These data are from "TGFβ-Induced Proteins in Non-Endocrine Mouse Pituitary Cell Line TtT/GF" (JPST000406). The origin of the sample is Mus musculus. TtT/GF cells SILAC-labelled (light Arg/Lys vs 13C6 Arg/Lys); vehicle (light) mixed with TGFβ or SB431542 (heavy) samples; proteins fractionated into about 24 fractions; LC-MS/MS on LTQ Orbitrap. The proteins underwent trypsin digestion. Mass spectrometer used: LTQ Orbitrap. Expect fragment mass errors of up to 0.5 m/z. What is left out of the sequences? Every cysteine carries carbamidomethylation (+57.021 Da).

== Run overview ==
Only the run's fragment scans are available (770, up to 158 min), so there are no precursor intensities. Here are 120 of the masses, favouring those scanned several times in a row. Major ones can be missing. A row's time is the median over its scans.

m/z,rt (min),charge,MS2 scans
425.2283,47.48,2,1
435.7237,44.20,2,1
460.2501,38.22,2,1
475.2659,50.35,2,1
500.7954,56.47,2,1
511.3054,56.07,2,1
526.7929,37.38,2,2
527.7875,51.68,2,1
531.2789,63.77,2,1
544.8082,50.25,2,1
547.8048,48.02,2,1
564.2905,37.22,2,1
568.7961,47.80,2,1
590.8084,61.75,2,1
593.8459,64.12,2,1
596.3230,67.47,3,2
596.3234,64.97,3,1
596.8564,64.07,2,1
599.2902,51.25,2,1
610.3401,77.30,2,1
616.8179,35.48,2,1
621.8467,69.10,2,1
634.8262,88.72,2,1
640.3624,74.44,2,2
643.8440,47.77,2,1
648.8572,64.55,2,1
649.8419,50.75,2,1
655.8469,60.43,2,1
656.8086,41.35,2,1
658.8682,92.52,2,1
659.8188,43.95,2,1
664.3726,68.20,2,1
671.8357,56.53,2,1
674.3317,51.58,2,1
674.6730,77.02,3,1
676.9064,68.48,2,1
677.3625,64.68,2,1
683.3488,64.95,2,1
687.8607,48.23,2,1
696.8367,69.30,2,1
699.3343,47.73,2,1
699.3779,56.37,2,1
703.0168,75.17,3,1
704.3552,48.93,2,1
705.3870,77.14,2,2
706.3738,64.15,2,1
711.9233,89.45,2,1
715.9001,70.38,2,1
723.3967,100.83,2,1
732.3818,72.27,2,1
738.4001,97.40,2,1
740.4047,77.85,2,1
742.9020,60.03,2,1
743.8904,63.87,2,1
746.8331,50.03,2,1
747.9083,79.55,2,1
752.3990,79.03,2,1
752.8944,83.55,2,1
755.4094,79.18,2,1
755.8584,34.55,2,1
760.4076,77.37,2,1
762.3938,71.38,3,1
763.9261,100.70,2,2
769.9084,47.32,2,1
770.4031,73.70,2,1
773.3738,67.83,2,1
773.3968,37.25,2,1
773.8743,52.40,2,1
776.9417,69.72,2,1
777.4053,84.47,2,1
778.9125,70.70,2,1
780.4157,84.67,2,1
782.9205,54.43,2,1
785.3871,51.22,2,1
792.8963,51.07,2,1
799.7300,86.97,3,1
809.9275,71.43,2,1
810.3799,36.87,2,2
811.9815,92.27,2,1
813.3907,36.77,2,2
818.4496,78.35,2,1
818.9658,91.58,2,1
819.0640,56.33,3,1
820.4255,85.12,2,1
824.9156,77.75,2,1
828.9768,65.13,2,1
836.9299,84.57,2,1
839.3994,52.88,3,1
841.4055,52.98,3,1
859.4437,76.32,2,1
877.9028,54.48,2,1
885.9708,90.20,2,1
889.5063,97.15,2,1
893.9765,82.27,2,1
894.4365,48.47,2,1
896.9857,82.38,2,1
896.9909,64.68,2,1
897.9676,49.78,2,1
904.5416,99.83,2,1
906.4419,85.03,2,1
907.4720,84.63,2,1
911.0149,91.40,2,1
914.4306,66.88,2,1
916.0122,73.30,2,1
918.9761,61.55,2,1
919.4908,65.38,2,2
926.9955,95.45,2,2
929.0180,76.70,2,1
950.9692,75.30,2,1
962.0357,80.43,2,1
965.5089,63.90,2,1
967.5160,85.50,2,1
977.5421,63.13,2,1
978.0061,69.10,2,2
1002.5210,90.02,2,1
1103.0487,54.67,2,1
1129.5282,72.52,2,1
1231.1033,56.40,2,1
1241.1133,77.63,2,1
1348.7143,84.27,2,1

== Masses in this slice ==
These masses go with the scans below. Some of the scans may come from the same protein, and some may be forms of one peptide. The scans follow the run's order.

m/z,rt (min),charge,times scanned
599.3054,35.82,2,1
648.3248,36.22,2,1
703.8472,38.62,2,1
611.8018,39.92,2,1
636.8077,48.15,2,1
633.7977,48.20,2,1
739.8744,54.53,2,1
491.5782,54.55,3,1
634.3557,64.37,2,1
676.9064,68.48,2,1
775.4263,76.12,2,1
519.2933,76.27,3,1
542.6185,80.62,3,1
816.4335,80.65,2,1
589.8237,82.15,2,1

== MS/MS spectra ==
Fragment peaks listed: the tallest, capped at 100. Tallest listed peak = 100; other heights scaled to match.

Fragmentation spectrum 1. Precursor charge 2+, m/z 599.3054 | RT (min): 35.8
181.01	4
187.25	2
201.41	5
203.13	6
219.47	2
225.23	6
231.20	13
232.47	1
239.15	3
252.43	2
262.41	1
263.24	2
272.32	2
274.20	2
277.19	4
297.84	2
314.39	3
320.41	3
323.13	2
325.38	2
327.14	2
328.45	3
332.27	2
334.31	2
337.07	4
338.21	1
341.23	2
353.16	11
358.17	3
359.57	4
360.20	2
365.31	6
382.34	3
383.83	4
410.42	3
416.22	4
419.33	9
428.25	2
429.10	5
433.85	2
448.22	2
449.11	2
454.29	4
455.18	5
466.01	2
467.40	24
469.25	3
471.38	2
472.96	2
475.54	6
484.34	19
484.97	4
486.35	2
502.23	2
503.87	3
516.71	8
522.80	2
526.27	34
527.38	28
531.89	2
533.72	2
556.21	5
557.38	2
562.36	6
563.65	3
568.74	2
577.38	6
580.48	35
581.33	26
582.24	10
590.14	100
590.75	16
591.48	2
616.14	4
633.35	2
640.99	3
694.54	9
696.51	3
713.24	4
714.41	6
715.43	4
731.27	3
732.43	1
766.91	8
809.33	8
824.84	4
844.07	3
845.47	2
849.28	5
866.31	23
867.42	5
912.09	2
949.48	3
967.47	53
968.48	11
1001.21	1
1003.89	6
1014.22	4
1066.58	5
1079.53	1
Ions assigned: y3 (353.16), y4 (467.40), y5 (580.48), y6 (694.54), y7 (809.33), y8 (866.31), y9 (967.47), y9++ (484.34), y10 (1066.58), b2 (231.20), b7 (731.27), y5-H2O (562.36), y9-H2O (949.48), b5-H2O (486.35), b7-NH3 (714.41), a2 (203.13), parent-H2O++ (590.14), b7 13C (732.43), y8 13C (867.42), y9 13C (968.48)
First choice: MVTGDNINTAR(+6.02)
Confidence: 99%
Other possibilities: none in contention

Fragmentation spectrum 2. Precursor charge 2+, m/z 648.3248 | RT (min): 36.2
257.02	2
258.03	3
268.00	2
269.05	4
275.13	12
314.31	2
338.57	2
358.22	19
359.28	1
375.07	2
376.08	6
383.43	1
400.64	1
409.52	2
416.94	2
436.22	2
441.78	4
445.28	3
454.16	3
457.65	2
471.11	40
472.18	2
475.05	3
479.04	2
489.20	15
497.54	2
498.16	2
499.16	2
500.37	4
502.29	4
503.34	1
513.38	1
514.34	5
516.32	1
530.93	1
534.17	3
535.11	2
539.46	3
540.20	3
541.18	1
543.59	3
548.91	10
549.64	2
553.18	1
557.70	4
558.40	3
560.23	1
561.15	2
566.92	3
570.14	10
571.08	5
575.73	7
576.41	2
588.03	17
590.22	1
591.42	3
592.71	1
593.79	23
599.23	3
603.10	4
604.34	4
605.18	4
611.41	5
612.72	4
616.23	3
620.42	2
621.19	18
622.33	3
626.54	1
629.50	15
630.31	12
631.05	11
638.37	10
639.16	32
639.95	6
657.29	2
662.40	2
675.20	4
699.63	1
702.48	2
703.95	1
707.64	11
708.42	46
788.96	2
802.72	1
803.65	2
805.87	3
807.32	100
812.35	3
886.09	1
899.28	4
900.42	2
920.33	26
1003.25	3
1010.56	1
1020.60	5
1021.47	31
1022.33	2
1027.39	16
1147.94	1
Ions assigned: y7 (621.19), y8 (708.42), y9 (807.32), y10 (920.33), y11 (1021.47), b2 (275.13), b3 (376.08), b4 (489.20), b5 (588.03), b6 (675.20), b2-H2O (257.02), b2-NH3 (258.03), b3-H2O (358.22), b4-H2O (471.11), b5-H2O (570.14), parent-H2O++ (639.16), b3-H2O 13C (359.28), y7 13C (622.33), y11 13C (1022.33)
First choice: NCTIVSPDAGGAK(+6.02)
Confidence: 99%
Other possibilities: none in contention

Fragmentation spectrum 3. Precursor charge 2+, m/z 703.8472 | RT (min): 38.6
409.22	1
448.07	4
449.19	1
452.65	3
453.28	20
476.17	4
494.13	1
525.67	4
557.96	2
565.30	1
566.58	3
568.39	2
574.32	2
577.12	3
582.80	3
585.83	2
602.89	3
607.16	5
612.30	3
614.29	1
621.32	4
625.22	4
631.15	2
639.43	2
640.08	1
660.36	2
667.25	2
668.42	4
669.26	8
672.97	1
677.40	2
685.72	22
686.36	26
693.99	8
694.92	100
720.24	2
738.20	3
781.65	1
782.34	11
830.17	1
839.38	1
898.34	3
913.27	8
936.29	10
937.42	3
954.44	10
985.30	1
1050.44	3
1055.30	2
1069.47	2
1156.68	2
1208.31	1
Ions assigned: y4 (453.28), y6 (669.26), y7 (782.34), y8 (913.27), y9 (1050.44), y9++ (525.67), y10++ (582.80), b5 (625.22), b6 (738.20), b7 (839.38), b8 (954.44), b4-H2O (476.17), b5-H2O (607.16), b8-H2O (936.29), parent-H2O++ (694.92)
First choice: ELNHMLTDTGNR(+6.02)
Confidence: 99%
Other possibilities: none in contention

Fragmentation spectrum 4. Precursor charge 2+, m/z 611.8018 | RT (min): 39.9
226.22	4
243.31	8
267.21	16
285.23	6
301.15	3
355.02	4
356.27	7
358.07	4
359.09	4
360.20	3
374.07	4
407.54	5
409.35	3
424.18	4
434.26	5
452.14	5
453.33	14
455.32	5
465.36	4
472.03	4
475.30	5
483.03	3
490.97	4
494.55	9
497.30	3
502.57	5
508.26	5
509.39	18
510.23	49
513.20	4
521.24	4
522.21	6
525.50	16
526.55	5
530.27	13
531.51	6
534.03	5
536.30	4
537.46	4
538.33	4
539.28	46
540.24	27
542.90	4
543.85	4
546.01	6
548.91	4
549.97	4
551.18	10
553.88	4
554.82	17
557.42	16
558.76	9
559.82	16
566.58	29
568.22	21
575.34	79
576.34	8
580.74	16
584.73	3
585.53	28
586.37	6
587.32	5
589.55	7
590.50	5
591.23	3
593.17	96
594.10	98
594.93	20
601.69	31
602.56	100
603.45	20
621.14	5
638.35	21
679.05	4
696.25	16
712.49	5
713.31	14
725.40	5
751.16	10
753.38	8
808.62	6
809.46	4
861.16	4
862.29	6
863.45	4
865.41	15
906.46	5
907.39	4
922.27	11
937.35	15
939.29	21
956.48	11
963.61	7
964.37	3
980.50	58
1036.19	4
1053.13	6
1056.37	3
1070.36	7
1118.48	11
Ions assigned: y2 (267.21), y3 (453.33), y4 (510.23), y5 (638.35), y7 (865.41), y8 (980.50), y9++ (554.82), b3 (358.07), b6 (713.31), b8 (956.48), b5-NH3 (568.22), b6-NH3 (696.25), b7-NH3 (753.38), parent-H2O++ (602.56)
First choice: NQDNLQGWNK(+6.02)
Confidence: 99%
Other possibilities: none in contention

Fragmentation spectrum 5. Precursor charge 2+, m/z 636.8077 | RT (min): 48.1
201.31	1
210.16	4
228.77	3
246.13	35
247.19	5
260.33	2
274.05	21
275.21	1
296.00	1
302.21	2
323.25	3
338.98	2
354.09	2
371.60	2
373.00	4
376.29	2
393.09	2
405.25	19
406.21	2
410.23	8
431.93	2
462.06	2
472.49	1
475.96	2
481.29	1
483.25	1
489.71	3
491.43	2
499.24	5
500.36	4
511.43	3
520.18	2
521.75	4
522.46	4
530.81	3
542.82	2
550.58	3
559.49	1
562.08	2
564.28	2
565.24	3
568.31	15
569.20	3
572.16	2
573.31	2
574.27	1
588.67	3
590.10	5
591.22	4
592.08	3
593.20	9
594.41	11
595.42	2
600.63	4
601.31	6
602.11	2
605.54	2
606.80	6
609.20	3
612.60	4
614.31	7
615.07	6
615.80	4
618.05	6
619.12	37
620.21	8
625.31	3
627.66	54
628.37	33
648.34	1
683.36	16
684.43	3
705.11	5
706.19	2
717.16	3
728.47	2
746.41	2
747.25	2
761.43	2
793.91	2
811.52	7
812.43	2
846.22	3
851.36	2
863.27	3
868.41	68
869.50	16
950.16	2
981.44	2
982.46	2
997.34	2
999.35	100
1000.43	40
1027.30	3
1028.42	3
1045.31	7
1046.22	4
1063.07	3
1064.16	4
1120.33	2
Ions assigned: y2 (210.16), y3 (323.25), y4 (410.23), y5 (511.43), y6 (568.31), y7 (683.36), y8 (811.52), y9 (868.41), y10 (999.35), b2 (274.05), b3 (405.25), b4 (462.06), b5 (590.10), b6 (705.11), b8 (863.27), b11 (1120.33), b5-NH3 (573.31), b8-NH3 (846.22), b10-H2O (1045.31), a2 (246.13), parent-H2O++ (627.66), y6 13C (569.20), y7 13C (684.43), b6 13C (706.19), y8 13C (812.43), y9 13C (869.50), y10 13C (1000.43), b10-H2O 13C (1046.22)
First choice: CIMGQDGTSLGK(+6.02)
Confidence: 99%
Other possibilities: none in contention

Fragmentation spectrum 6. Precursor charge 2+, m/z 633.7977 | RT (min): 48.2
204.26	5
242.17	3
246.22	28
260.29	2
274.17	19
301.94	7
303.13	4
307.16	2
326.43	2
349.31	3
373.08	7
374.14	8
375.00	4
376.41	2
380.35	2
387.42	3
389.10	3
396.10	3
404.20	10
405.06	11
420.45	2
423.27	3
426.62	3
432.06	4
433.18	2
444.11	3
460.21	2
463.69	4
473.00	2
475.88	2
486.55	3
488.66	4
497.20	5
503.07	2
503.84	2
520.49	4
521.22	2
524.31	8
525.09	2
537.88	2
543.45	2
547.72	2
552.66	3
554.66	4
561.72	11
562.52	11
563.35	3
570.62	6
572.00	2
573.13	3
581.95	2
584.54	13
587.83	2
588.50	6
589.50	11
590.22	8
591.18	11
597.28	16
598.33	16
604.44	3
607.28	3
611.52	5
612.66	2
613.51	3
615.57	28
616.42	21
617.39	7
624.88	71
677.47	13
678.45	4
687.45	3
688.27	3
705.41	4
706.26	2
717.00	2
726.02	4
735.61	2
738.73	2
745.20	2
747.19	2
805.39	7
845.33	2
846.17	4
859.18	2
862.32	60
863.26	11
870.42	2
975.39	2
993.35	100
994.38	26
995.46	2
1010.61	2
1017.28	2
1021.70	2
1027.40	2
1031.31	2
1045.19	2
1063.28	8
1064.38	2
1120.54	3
Compared with scan 5, the neutral mass is about 6.02 Da lighter. Shared peaks include scan 5's b2, b3, b5, b6 and b11. Moved by the same mass: that scan's y2 to 204.26, y4 to 404.20, y6 to 562.52, y7 to 677.47, y8 to 805.39.
Ions assigned: y2 (204.26), y4 (404.20), y6 (562.52), y7 (677.47), y8 (805.39), y9 (862.32), y10 (993.35), b2 (274.17), b3 (405.06), b5 (590.22), b6 (705.41), b10 (1063.28), b11 (1120.54), b4-H2O (444.11), b5-NH3 (573.13), b8-NH3 (846.17), a2 (246.22), parent-H2O++ (624.88), y6 13C (563.35), y7 13C (678.45), b6 13C (706.26), y10 13C (994.38), b10 13C (1064.38)
First choice: CIMGQDGTSLGK
Confidence: 99%
Other possibilities: none in contention

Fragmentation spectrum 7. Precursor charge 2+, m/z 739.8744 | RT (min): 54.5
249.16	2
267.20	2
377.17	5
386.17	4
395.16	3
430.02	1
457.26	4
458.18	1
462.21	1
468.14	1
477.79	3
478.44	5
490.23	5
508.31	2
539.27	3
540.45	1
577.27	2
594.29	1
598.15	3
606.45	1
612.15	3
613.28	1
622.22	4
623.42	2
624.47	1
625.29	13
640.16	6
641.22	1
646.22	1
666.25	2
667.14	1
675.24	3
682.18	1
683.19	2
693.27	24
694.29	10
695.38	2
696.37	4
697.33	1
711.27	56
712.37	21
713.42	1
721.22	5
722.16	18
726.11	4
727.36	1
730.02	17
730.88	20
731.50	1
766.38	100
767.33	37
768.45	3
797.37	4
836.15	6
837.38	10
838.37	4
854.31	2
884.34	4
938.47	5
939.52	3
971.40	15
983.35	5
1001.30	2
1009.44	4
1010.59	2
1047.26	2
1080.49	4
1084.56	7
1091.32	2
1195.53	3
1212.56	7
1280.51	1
Ions assigned: y5 (625.29), y7 (797.37), y8 (884.34), y9 (971.40), y10 (1084.56), y11 (1212.56), y12++ (675.24), b3 (395.16), b4 (508.31), b8 (854.31), b9 (1001.30), y11-NH3 (1195.53), b2-H2O (249.16), b3-H2O (377.17), b4-H2O (490.23), b7-H2O (721.22), b7-NH3 (722.16), b8-NH3 (837.38), b9-H2O (983.35), b10-H2O (1080.49), a7 (711.27), parent-H2O++ (730.88), b8-NH3 13C (838.37)
First choice: EHQISSGDFPSLR(+6.02)
Confidence: 99%
Other possibilities: none in contention

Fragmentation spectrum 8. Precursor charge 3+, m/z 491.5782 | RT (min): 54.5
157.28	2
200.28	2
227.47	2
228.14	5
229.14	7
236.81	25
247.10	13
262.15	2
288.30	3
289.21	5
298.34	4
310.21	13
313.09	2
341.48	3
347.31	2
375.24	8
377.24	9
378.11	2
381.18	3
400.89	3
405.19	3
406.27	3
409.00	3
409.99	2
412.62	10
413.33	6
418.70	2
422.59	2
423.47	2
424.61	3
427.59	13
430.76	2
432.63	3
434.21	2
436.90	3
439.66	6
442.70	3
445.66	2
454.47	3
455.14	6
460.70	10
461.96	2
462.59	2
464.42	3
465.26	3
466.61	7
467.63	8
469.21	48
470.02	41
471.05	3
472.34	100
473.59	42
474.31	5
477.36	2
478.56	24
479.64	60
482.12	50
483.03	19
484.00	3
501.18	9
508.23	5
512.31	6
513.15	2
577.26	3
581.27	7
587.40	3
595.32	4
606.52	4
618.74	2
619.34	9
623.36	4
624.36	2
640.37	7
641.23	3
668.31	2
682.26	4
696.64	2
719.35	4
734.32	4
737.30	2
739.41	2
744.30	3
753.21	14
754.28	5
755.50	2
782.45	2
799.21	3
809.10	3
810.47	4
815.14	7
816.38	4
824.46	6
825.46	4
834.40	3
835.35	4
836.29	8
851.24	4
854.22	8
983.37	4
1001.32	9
Compared with scan 7, the neutral mass is about 6.02 Da lighter. The peaks in common include that scan's b4, b8 and b9. Shifted by that mass: scan 7's y5 to 619.34.
Ions assigned: y2 (288.30), y3 (375.24), y4 (472.34), y4++ (236.81), y5 (619.34), y5++ (310.21), y6 (734.32), b4 (508.23), b6 (682.26), b7 (739.41), b8 (854.22), b8++ (427.59), b9 (1001.32), b9++ (501.18), b3-H2O (377.24), b8-H2O (836.29)
First choice: EHQISSGDFPSLR
Confidence: 99%
Other possibilities: none in contention

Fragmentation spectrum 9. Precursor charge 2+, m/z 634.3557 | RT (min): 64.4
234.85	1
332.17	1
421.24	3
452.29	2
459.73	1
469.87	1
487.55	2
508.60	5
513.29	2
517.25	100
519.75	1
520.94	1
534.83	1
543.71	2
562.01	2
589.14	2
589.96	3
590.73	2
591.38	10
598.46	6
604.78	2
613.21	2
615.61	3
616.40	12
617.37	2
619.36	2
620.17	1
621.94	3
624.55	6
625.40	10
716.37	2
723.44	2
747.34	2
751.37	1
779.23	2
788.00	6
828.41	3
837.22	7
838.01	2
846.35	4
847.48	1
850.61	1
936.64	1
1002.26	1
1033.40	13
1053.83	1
Ions assigned: y8 (837.22), y10 (1033.40), y10++ (517.25), b7 (747.34), b8 (846.35), b8-H2O (828.41), parent-H2O++ (625.40), b8 13C (847.48)
First choice: SFPVNSDVGVLK(+6.02)
Confidence: 99%
Other possibilities: none in contention

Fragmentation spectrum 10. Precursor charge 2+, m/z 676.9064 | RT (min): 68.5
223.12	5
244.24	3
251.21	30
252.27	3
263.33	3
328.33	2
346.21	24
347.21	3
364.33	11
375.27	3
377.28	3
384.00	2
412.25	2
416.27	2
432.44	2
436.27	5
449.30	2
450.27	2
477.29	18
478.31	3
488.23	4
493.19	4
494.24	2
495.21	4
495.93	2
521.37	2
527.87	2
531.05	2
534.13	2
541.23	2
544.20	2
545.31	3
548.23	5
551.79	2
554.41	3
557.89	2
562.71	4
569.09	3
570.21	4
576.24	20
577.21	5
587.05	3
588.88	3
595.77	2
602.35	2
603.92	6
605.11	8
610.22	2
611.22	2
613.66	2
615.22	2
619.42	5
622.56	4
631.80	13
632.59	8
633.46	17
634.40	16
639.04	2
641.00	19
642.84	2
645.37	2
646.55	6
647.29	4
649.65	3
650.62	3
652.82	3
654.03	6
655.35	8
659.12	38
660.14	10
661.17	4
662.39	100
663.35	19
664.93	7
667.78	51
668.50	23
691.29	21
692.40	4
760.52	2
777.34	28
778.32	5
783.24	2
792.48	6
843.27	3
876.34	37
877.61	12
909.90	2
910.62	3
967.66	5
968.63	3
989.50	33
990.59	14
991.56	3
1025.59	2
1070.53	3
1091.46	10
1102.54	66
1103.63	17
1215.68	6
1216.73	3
Ions assigned: y4 (436.27), y6 (662.39), y7 (777.34), y8 (876.34), y9 (989.50), y10 (1102.54), y11 (1215.68), b2 (251.21), b3 (364.33), b4 (477.29), b5 (576.24), b6 (691.29), y6-NH3 (645.37), b3-H2O (346.21), a2 (223.12), a4 (449.30), parent-H2O++ (667.78), b4 13C (478.31), b5 13C (577.21), y6 13C (663.35), b6 13C (692.40), y7 13C (778.32), y9 13C (990.59), y10 13C (1103.63), y11 13C (1216.73)
First choice: HLLLVDPEGVVR(+6.02)
Confidence: 99%
Other possibilities: none in contention

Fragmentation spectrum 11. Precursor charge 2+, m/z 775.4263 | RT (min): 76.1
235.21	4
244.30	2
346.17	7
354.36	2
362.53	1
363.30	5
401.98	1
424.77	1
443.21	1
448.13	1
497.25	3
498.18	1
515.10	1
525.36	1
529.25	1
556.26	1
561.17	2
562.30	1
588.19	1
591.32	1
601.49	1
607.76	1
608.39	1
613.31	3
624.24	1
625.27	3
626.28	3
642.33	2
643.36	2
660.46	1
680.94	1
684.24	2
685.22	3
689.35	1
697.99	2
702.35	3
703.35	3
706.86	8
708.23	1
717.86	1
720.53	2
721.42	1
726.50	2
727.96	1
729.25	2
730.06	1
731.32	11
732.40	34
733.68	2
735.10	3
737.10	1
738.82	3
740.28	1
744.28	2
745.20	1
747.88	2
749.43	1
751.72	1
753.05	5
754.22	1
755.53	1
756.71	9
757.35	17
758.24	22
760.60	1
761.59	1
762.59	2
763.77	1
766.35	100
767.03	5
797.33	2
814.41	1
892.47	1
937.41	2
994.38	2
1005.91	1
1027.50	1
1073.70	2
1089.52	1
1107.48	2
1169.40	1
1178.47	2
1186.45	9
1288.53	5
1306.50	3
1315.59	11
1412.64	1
Ions assigned: y6 (613.31), y10 (1073.70), y11 (1186.45), y12 (1315.59), y13++ (706.86), b2 (235.21), b6 (753.05), b9 (994.38), b11 (1178.47), b12 (1306.50), b13++ (702.35), b3-H2O (346.17), b6-H2O (735.10), b12-H2O (1288.53), parent-H2O++ (766.35), b6 13C (754.22)
First choice: HPELFEALGIAQPK
Confidence: 99%
Other possibilities: none in contention

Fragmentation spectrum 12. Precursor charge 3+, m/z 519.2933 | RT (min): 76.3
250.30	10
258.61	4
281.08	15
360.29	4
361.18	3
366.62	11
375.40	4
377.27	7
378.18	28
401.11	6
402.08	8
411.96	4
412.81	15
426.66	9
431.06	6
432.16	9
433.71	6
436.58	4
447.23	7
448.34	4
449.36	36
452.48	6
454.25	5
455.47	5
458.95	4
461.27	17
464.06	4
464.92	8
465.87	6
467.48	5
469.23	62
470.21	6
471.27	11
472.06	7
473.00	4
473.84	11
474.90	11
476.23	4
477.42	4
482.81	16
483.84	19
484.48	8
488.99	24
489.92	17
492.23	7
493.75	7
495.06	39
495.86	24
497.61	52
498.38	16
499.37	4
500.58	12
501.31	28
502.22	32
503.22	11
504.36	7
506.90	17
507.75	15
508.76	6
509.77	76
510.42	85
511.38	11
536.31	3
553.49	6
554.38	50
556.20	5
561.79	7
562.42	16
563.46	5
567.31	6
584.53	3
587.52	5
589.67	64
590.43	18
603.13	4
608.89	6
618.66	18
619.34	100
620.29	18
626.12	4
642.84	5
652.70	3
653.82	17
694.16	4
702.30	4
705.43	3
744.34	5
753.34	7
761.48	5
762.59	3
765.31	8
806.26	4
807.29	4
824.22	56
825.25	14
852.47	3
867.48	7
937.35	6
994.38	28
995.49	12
Compared with scan 11, the neutral mass is about 6.02 Da heavier. The peaks in common include that scan's b6 and b9. Shifted by that mass: scan 11's y6 to 619.34.
Ions assigned: y2 (250.30), y3 (378.18), y4 (449.36), y5 (562.42), y6 (619.34), y7++ (366.62), y8++ (402.08), b6 (753.34), b7 (824.22), b7++ (412.81), b8 (937.35), b8++ (469.23), b9 (994.38), b9++ (497.61), b10++ (554.38), b11++ (589.67), b12++ (653.82), y4-NH3 (432.16), b9-H2O++ (488.99), y5 13C (563.46), y6 13C (620.29), b7 13C (825.25), b9 13C (995.49)
First choice: HPELFEALGIAQPK(+6.02)
Confidence: 99%
Other possibilities: none in contention

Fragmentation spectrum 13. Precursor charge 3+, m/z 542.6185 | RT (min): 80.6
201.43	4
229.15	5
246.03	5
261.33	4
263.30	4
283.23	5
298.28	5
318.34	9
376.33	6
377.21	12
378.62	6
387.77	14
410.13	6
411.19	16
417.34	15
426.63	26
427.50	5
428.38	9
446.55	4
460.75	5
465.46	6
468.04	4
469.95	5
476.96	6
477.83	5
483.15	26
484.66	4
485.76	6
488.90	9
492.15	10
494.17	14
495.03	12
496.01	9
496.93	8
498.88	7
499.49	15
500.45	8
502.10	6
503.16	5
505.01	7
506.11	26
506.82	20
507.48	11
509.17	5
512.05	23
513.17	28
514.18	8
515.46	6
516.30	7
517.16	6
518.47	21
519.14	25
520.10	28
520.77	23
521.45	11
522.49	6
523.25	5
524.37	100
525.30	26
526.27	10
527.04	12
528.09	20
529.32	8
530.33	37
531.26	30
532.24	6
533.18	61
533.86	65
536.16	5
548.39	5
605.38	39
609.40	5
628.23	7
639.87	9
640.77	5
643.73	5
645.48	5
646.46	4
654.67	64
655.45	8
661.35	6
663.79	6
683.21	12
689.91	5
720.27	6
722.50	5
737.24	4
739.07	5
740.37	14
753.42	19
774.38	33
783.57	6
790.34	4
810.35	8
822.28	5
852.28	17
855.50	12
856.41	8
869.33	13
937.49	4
Ions assigned: y3 (318.34), y4 (417.34), y5 (530.33), y6 (661.35), y7 (774.38), y7++ (387.77), y9++ (494.17), b7 (753.42), b7++ (377.21), b8 (852.28), b8++ (426.63), b9++ (483.15), b11++ (605.38), b12++ (654.67), b13++ (683.21), b14++ (740.37), a4 (411.19)
First choice: DHADSNIVIMLVGNK
Confidence: 99%
Other possibilities: none in contention

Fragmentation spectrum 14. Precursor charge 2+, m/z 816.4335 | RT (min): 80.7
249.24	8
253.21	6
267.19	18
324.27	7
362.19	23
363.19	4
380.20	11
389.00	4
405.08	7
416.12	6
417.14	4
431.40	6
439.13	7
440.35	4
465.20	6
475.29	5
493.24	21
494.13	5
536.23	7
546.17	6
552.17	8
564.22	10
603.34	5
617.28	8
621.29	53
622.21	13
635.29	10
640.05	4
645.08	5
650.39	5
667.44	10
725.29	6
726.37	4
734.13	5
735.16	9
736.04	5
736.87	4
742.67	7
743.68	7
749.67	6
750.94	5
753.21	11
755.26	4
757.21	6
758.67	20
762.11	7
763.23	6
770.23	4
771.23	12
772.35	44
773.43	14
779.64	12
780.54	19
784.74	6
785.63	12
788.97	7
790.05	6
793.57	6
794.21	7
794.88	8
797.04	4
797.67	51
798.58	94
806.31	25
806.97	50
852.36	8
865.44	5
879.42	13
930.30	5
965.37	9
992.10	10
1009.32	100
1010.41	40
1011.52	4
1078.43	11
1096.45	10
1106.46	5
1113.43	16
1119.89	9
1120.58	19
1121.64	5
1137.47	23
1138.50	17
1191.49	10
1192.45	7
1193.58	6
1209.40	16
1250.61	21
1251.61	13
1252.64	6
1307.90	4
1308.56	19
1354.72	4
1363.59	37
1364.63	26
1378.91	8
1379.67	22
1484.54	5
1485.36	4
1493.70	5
Compared with scan 13, the neutral mass is about 6.02 Da heavier. The peaks in common include that scan's b7 and b8. Shifted by that mass: scan 13's y5 to 536.23, y6 to 667.44, y7 to 780.54.
Ions assigned: y2 (267.19), y5 (536.23), y6 (667.44), y7 (780.54), y8 (879.42), y10 (1106.46), y13 (1379.67), b4 (439.13), b6 (640.05), b7 (753.21), b8 (852.36), b9 (965.37), b10 (1096.45), b11 (1209.40), y4-H2O (405.08), b7-H2O (735.16), b10-H2O (1078.43), b11-H2O (1191.49), y12 or b12 (1308.56), parent-H2O++ (806.97), b7-H2O 13C (736.04)
First choice: DHADSNIVIMLVGNK(+6.02)
Confidence: 99%
Other possibilities: none in contention

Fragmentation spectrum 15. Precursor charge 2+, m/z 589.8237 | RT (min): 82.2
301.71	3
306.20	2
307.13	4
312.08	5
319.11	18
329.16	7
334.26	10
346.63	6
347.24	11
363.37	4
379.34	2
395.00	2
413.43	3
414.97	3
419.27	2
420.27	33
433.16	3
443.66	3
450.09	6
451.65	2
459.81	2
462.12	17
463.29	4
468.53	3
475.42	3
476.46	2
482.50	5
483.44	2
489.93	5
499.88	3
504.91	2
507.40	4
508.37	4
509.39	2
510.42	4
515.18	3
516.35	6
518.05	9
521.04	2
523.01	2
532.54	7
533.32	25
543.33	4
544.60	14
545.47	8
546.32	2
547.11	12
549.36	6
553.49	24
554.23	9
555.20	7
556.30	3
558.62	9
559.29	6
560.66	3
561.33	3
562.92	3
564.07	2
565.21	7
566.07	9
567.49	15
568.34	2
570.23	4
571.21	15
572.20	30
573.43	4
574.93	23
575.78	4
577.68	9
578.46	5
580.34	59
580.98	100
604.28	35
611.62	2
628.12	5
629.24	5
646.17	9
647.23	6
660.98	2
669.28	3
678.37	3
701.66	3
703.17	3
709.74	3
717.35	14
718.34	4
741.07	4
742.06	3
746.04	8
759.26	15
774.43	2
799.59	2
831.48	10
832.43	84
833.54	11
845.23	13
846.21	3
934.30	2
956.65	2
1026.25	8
Ions assigned: y4 (420.27), y5 (533.32), y6 (604.28), y7 (717.35), y8 (832.43), b2 (347.24), b3 (462.12), b4 (574.93), b5 (646.17), b6 (759.26), b5-H2O (628.12), a2 (319.11), a4 (547.11), parent-H2O++ (580.98), b3 13C (463.29), b4 13C (575.78), y7 13C (718.34), y8 13C (833.54)
First choice: CWDIALGPLK(+6.02)
Confidence: 99%
Other possibilities: none in contention

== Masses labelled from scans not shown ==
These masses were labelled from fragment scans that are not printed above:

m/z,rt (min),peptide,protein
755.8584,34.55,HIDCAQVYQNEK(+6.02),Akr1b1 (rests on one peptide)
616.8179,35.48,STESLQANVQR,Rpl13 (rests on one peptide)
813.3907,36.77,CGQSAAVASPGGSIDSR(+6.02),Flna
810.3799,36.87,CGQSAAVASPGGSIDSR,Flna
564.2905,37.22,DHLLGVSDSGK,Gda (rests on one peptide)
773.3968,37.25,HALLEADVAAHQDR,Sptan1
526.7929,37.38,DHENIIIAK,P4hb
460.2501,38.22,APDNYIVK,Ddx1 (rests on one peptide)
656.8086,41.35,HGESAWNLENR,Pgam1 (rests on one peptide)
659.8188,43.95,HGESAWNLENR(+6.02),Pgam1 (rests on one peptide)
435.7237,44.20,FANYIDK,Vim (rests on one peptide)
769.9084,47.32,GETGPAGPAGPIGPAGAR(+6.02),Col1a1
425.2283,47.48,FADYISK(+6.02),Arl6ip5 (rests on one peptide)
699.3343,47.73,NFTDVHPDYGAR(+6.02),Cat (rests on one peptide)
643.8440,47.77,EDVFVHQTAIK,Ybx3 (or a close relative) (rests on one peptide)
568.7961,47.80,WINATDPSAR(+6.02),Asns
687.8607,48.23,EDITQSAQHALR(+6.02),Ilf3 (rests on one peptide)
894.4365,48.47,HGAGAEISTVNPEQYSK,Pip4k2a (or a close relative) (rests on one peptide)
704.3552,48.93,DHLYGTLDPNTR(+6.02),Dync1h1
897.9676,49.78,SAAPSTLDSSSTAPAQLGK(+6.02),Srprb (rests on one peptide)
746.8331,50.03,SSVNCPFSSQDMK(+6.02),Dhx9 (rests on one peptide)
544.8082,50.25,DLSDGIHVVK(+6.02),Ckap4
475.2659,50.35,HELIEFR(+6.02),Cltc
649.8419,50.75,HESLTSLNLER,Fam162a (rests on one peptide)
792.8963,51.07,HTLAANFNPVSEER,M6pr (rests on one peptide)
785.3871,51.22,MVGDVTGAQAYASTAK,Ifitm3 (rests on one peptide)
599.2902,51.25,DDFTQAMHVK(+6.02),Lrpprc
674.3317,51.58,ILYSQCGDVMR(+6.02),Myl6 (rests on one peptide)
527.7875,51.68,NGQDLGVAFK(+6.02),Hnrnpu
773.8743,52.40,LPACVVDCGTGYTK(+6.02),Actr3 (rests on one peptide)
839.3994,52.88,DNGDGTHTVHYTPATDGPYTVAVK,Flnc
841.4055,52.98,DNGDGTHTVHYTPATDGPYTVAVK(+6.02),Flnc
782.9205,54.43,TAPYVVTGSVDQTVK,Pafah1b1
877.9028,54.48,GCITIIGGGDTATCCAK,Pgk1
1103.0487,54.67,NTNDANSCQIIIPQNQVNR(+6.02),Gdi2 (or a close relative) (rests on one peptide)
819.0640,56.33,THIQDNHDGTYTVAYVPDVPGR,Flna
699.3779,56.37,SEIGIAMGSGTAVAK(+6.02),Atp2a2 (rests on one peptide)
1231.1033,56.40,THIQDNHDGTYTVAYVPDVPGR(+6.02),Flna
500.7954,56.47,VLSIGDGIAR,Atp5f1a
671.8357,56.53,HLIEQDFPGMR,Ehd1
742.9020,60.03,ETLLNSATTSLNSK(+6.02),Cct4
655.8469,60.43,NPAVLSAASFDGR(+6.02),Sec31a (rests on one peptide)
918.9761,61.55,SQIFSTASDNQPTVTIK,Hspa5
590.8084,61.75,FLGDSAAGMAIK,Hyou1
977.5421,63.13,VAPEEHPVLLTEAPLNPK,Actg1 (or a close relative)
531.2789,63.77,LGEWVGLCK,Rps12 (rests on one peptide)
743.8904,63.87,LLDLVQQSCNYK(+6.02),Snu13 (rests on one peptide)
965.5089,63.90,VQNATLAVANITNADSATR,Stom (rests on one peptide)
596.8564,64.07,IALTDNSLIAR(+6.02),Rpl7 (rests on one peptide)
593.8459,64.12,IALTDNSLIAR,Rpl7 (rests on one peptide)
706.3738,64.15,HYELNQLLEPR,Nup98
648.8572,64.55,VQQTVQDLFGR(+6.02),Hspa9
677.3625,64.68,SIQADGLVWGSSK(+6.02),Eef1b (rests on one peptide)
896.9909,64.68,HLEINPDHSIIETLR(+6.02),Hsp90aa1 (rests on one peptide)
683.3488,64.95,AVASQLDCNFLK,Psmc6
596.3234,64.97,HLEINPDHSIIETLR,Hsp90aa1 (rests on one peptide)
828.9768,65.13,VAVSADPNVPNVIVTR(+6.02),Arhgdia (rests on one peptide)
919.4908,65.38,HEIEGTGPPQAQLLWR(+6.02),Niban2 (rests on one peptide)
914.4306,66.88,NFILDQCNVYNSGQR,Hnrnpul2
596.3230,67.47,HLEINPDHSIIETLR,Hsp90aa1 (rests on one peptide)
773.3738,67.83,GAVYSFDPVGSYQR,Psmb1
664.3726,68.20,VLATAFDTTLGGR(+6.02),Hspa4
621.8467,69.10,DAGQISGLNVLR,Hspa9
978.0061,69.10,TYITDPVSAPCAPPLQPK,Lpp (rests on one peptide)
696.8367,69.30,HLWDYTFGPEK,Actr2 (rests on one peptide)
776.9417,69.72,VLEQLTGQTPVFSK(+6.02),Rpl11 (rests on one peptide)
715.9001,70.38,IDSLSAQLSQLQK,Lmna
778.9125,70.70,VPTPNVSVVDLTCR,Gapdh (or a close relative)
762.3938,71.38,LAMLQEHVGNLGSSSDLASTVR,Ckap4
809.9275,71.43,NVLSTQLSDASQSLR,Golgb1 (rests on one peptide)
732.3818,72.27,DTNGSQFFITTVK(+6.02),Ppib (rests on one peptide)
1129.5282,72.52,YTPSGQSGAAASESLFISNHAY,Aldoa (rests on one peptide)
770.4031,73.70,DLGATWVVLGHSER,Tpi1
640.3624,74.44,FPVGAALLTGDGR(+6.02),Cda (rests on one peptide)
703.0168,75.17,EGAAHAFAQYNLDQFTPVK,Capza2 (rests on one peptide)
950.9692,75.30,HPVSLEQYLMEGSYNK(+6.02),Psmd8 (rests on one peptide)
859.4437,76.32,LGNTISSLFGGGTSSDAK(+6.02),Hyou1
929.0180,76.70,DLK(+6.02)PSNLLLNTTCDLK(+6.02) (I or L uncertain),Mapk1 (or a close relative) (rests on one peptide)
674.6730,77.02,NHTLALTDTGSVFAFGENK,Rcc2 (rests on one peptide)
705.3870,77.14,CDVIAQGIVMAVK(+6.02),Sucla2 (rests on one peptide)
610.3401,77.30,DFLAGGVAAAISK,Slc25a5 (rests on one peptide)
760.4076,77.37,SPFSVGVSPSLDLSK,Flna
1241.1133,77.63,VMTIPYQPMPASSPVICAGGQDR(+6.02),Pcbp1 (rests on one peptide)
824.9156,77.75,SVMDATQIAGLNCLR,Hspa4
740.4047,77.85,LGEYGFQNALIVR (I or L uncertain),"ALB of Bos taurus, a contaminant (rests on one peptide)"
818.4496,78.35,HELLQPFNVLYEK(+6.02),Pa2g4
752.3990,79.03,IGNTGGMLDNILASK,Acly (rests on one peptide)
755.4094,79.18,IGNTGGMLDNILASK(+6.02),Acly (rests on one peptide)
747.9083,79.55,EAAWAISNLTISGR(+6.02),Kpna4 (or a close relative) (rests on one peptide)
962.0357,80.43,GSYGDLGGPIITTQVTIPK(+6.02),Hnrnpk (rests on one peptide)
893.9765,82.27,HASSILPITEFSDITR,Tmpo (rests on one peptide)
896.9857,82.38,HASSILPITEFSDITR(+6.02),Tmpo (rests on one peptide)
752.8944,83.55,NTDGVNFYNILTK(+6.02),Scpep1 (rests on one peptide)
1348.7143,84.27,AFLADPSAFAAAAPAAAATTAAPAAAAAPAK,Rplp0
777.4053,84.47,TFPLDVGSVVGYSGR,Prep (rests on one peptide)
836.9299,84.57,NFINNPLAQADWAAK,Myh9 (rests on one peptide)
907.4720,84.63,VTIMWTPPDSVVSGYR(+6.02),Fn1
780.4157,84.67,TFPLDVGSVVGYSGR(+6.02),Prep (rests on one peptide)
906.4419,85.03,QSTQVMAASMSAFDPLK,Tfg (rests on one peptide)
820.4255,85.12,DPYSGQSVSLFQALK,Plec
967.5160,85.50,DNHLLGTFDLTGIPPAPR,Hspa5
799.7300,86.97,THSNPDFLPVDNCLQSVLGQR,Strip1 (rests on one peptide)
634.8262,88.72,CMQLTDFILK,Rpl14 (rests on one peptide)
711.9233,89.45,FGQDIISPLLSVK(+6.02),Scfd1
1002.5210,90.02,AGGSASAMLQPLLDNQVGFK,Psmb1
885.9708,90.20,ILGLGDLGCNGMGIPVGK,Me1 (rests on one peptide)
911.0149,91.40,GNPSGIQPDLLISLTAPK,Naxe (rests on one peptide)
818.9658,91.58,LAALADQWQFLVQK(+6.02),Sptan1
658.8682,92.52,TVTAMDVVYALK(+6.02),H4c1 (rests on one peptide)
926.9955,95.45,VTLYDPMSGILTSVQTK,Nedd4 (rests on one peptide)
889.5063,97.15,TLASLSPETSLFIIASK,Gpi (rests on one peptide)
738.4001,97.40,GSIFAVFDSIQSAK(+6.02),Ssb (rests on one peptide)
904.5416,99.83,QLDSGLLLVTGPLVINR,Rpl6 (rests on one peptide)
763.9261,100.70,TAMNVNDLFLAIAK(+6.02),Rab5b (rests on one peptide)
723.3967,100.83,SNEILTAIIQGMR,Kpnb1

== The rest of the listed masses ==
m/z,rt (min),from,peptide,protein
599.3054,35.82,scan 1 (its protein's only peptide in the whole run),MVTGDNINTAR(+6.02),Atp2b1 (or a close relative) (rests on one peptide)
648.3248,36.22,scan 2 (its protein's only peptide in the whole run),NCTIVSPDAGGAK(+6.02),Prps1 (rests on one peptide)
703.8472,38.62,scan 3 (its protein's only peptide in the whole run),ELNHMLTDTGNR(+6.02),S100a16 (rests on one peptide)
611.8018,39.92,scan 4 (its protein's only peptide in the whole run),NQDNLQGWNK(+6.02),Cmpk1 (rests on one peptide)
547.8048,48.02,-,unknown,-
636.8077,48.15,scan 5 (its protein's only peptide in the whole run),CIMGQDGTSLGK(+6.02),Sptlc2 (rests on one peptide)
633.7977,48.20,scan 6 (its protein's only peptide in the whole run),CIMGQDGTSLGK,Sptlc2 (rests on one peptide)
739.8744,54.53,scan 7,EHQISSGDFPSLR(+6.02),Ehd1
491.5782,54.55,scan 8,EHQISSGDFPSLR,Ehd1
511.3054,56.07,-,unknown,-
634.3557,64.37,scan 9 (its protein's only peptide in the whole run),SFPVNSDVGVLK(+6.02),Arcn1 (rests on one peptide)
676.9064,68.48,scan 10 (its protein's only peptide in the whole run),HLLLVDPEGVVR(+6.02),Shc1 (or a close relative) (rests on one peptide)
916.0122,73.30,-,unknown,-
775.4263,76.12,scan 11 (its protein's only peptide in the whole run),HPELFEALGIAQPK,Psmc5 (rests on one peptide)
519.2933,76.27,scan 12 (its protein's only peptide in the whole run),HPELFEALGIAQPK(+6.02),Psmc5 (rests on one peptide)
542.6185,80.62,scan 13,DHADSNIVIMLVGNK,Rab11b (or a close relative)
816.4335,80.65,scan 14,DHADSNIVIMLVGNK(+6.02),Rab11b (or a close relative)
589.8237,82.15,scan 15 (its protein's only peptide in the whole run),CWDIALGPLK(+6.02),Emc4 (rests on one peptide)
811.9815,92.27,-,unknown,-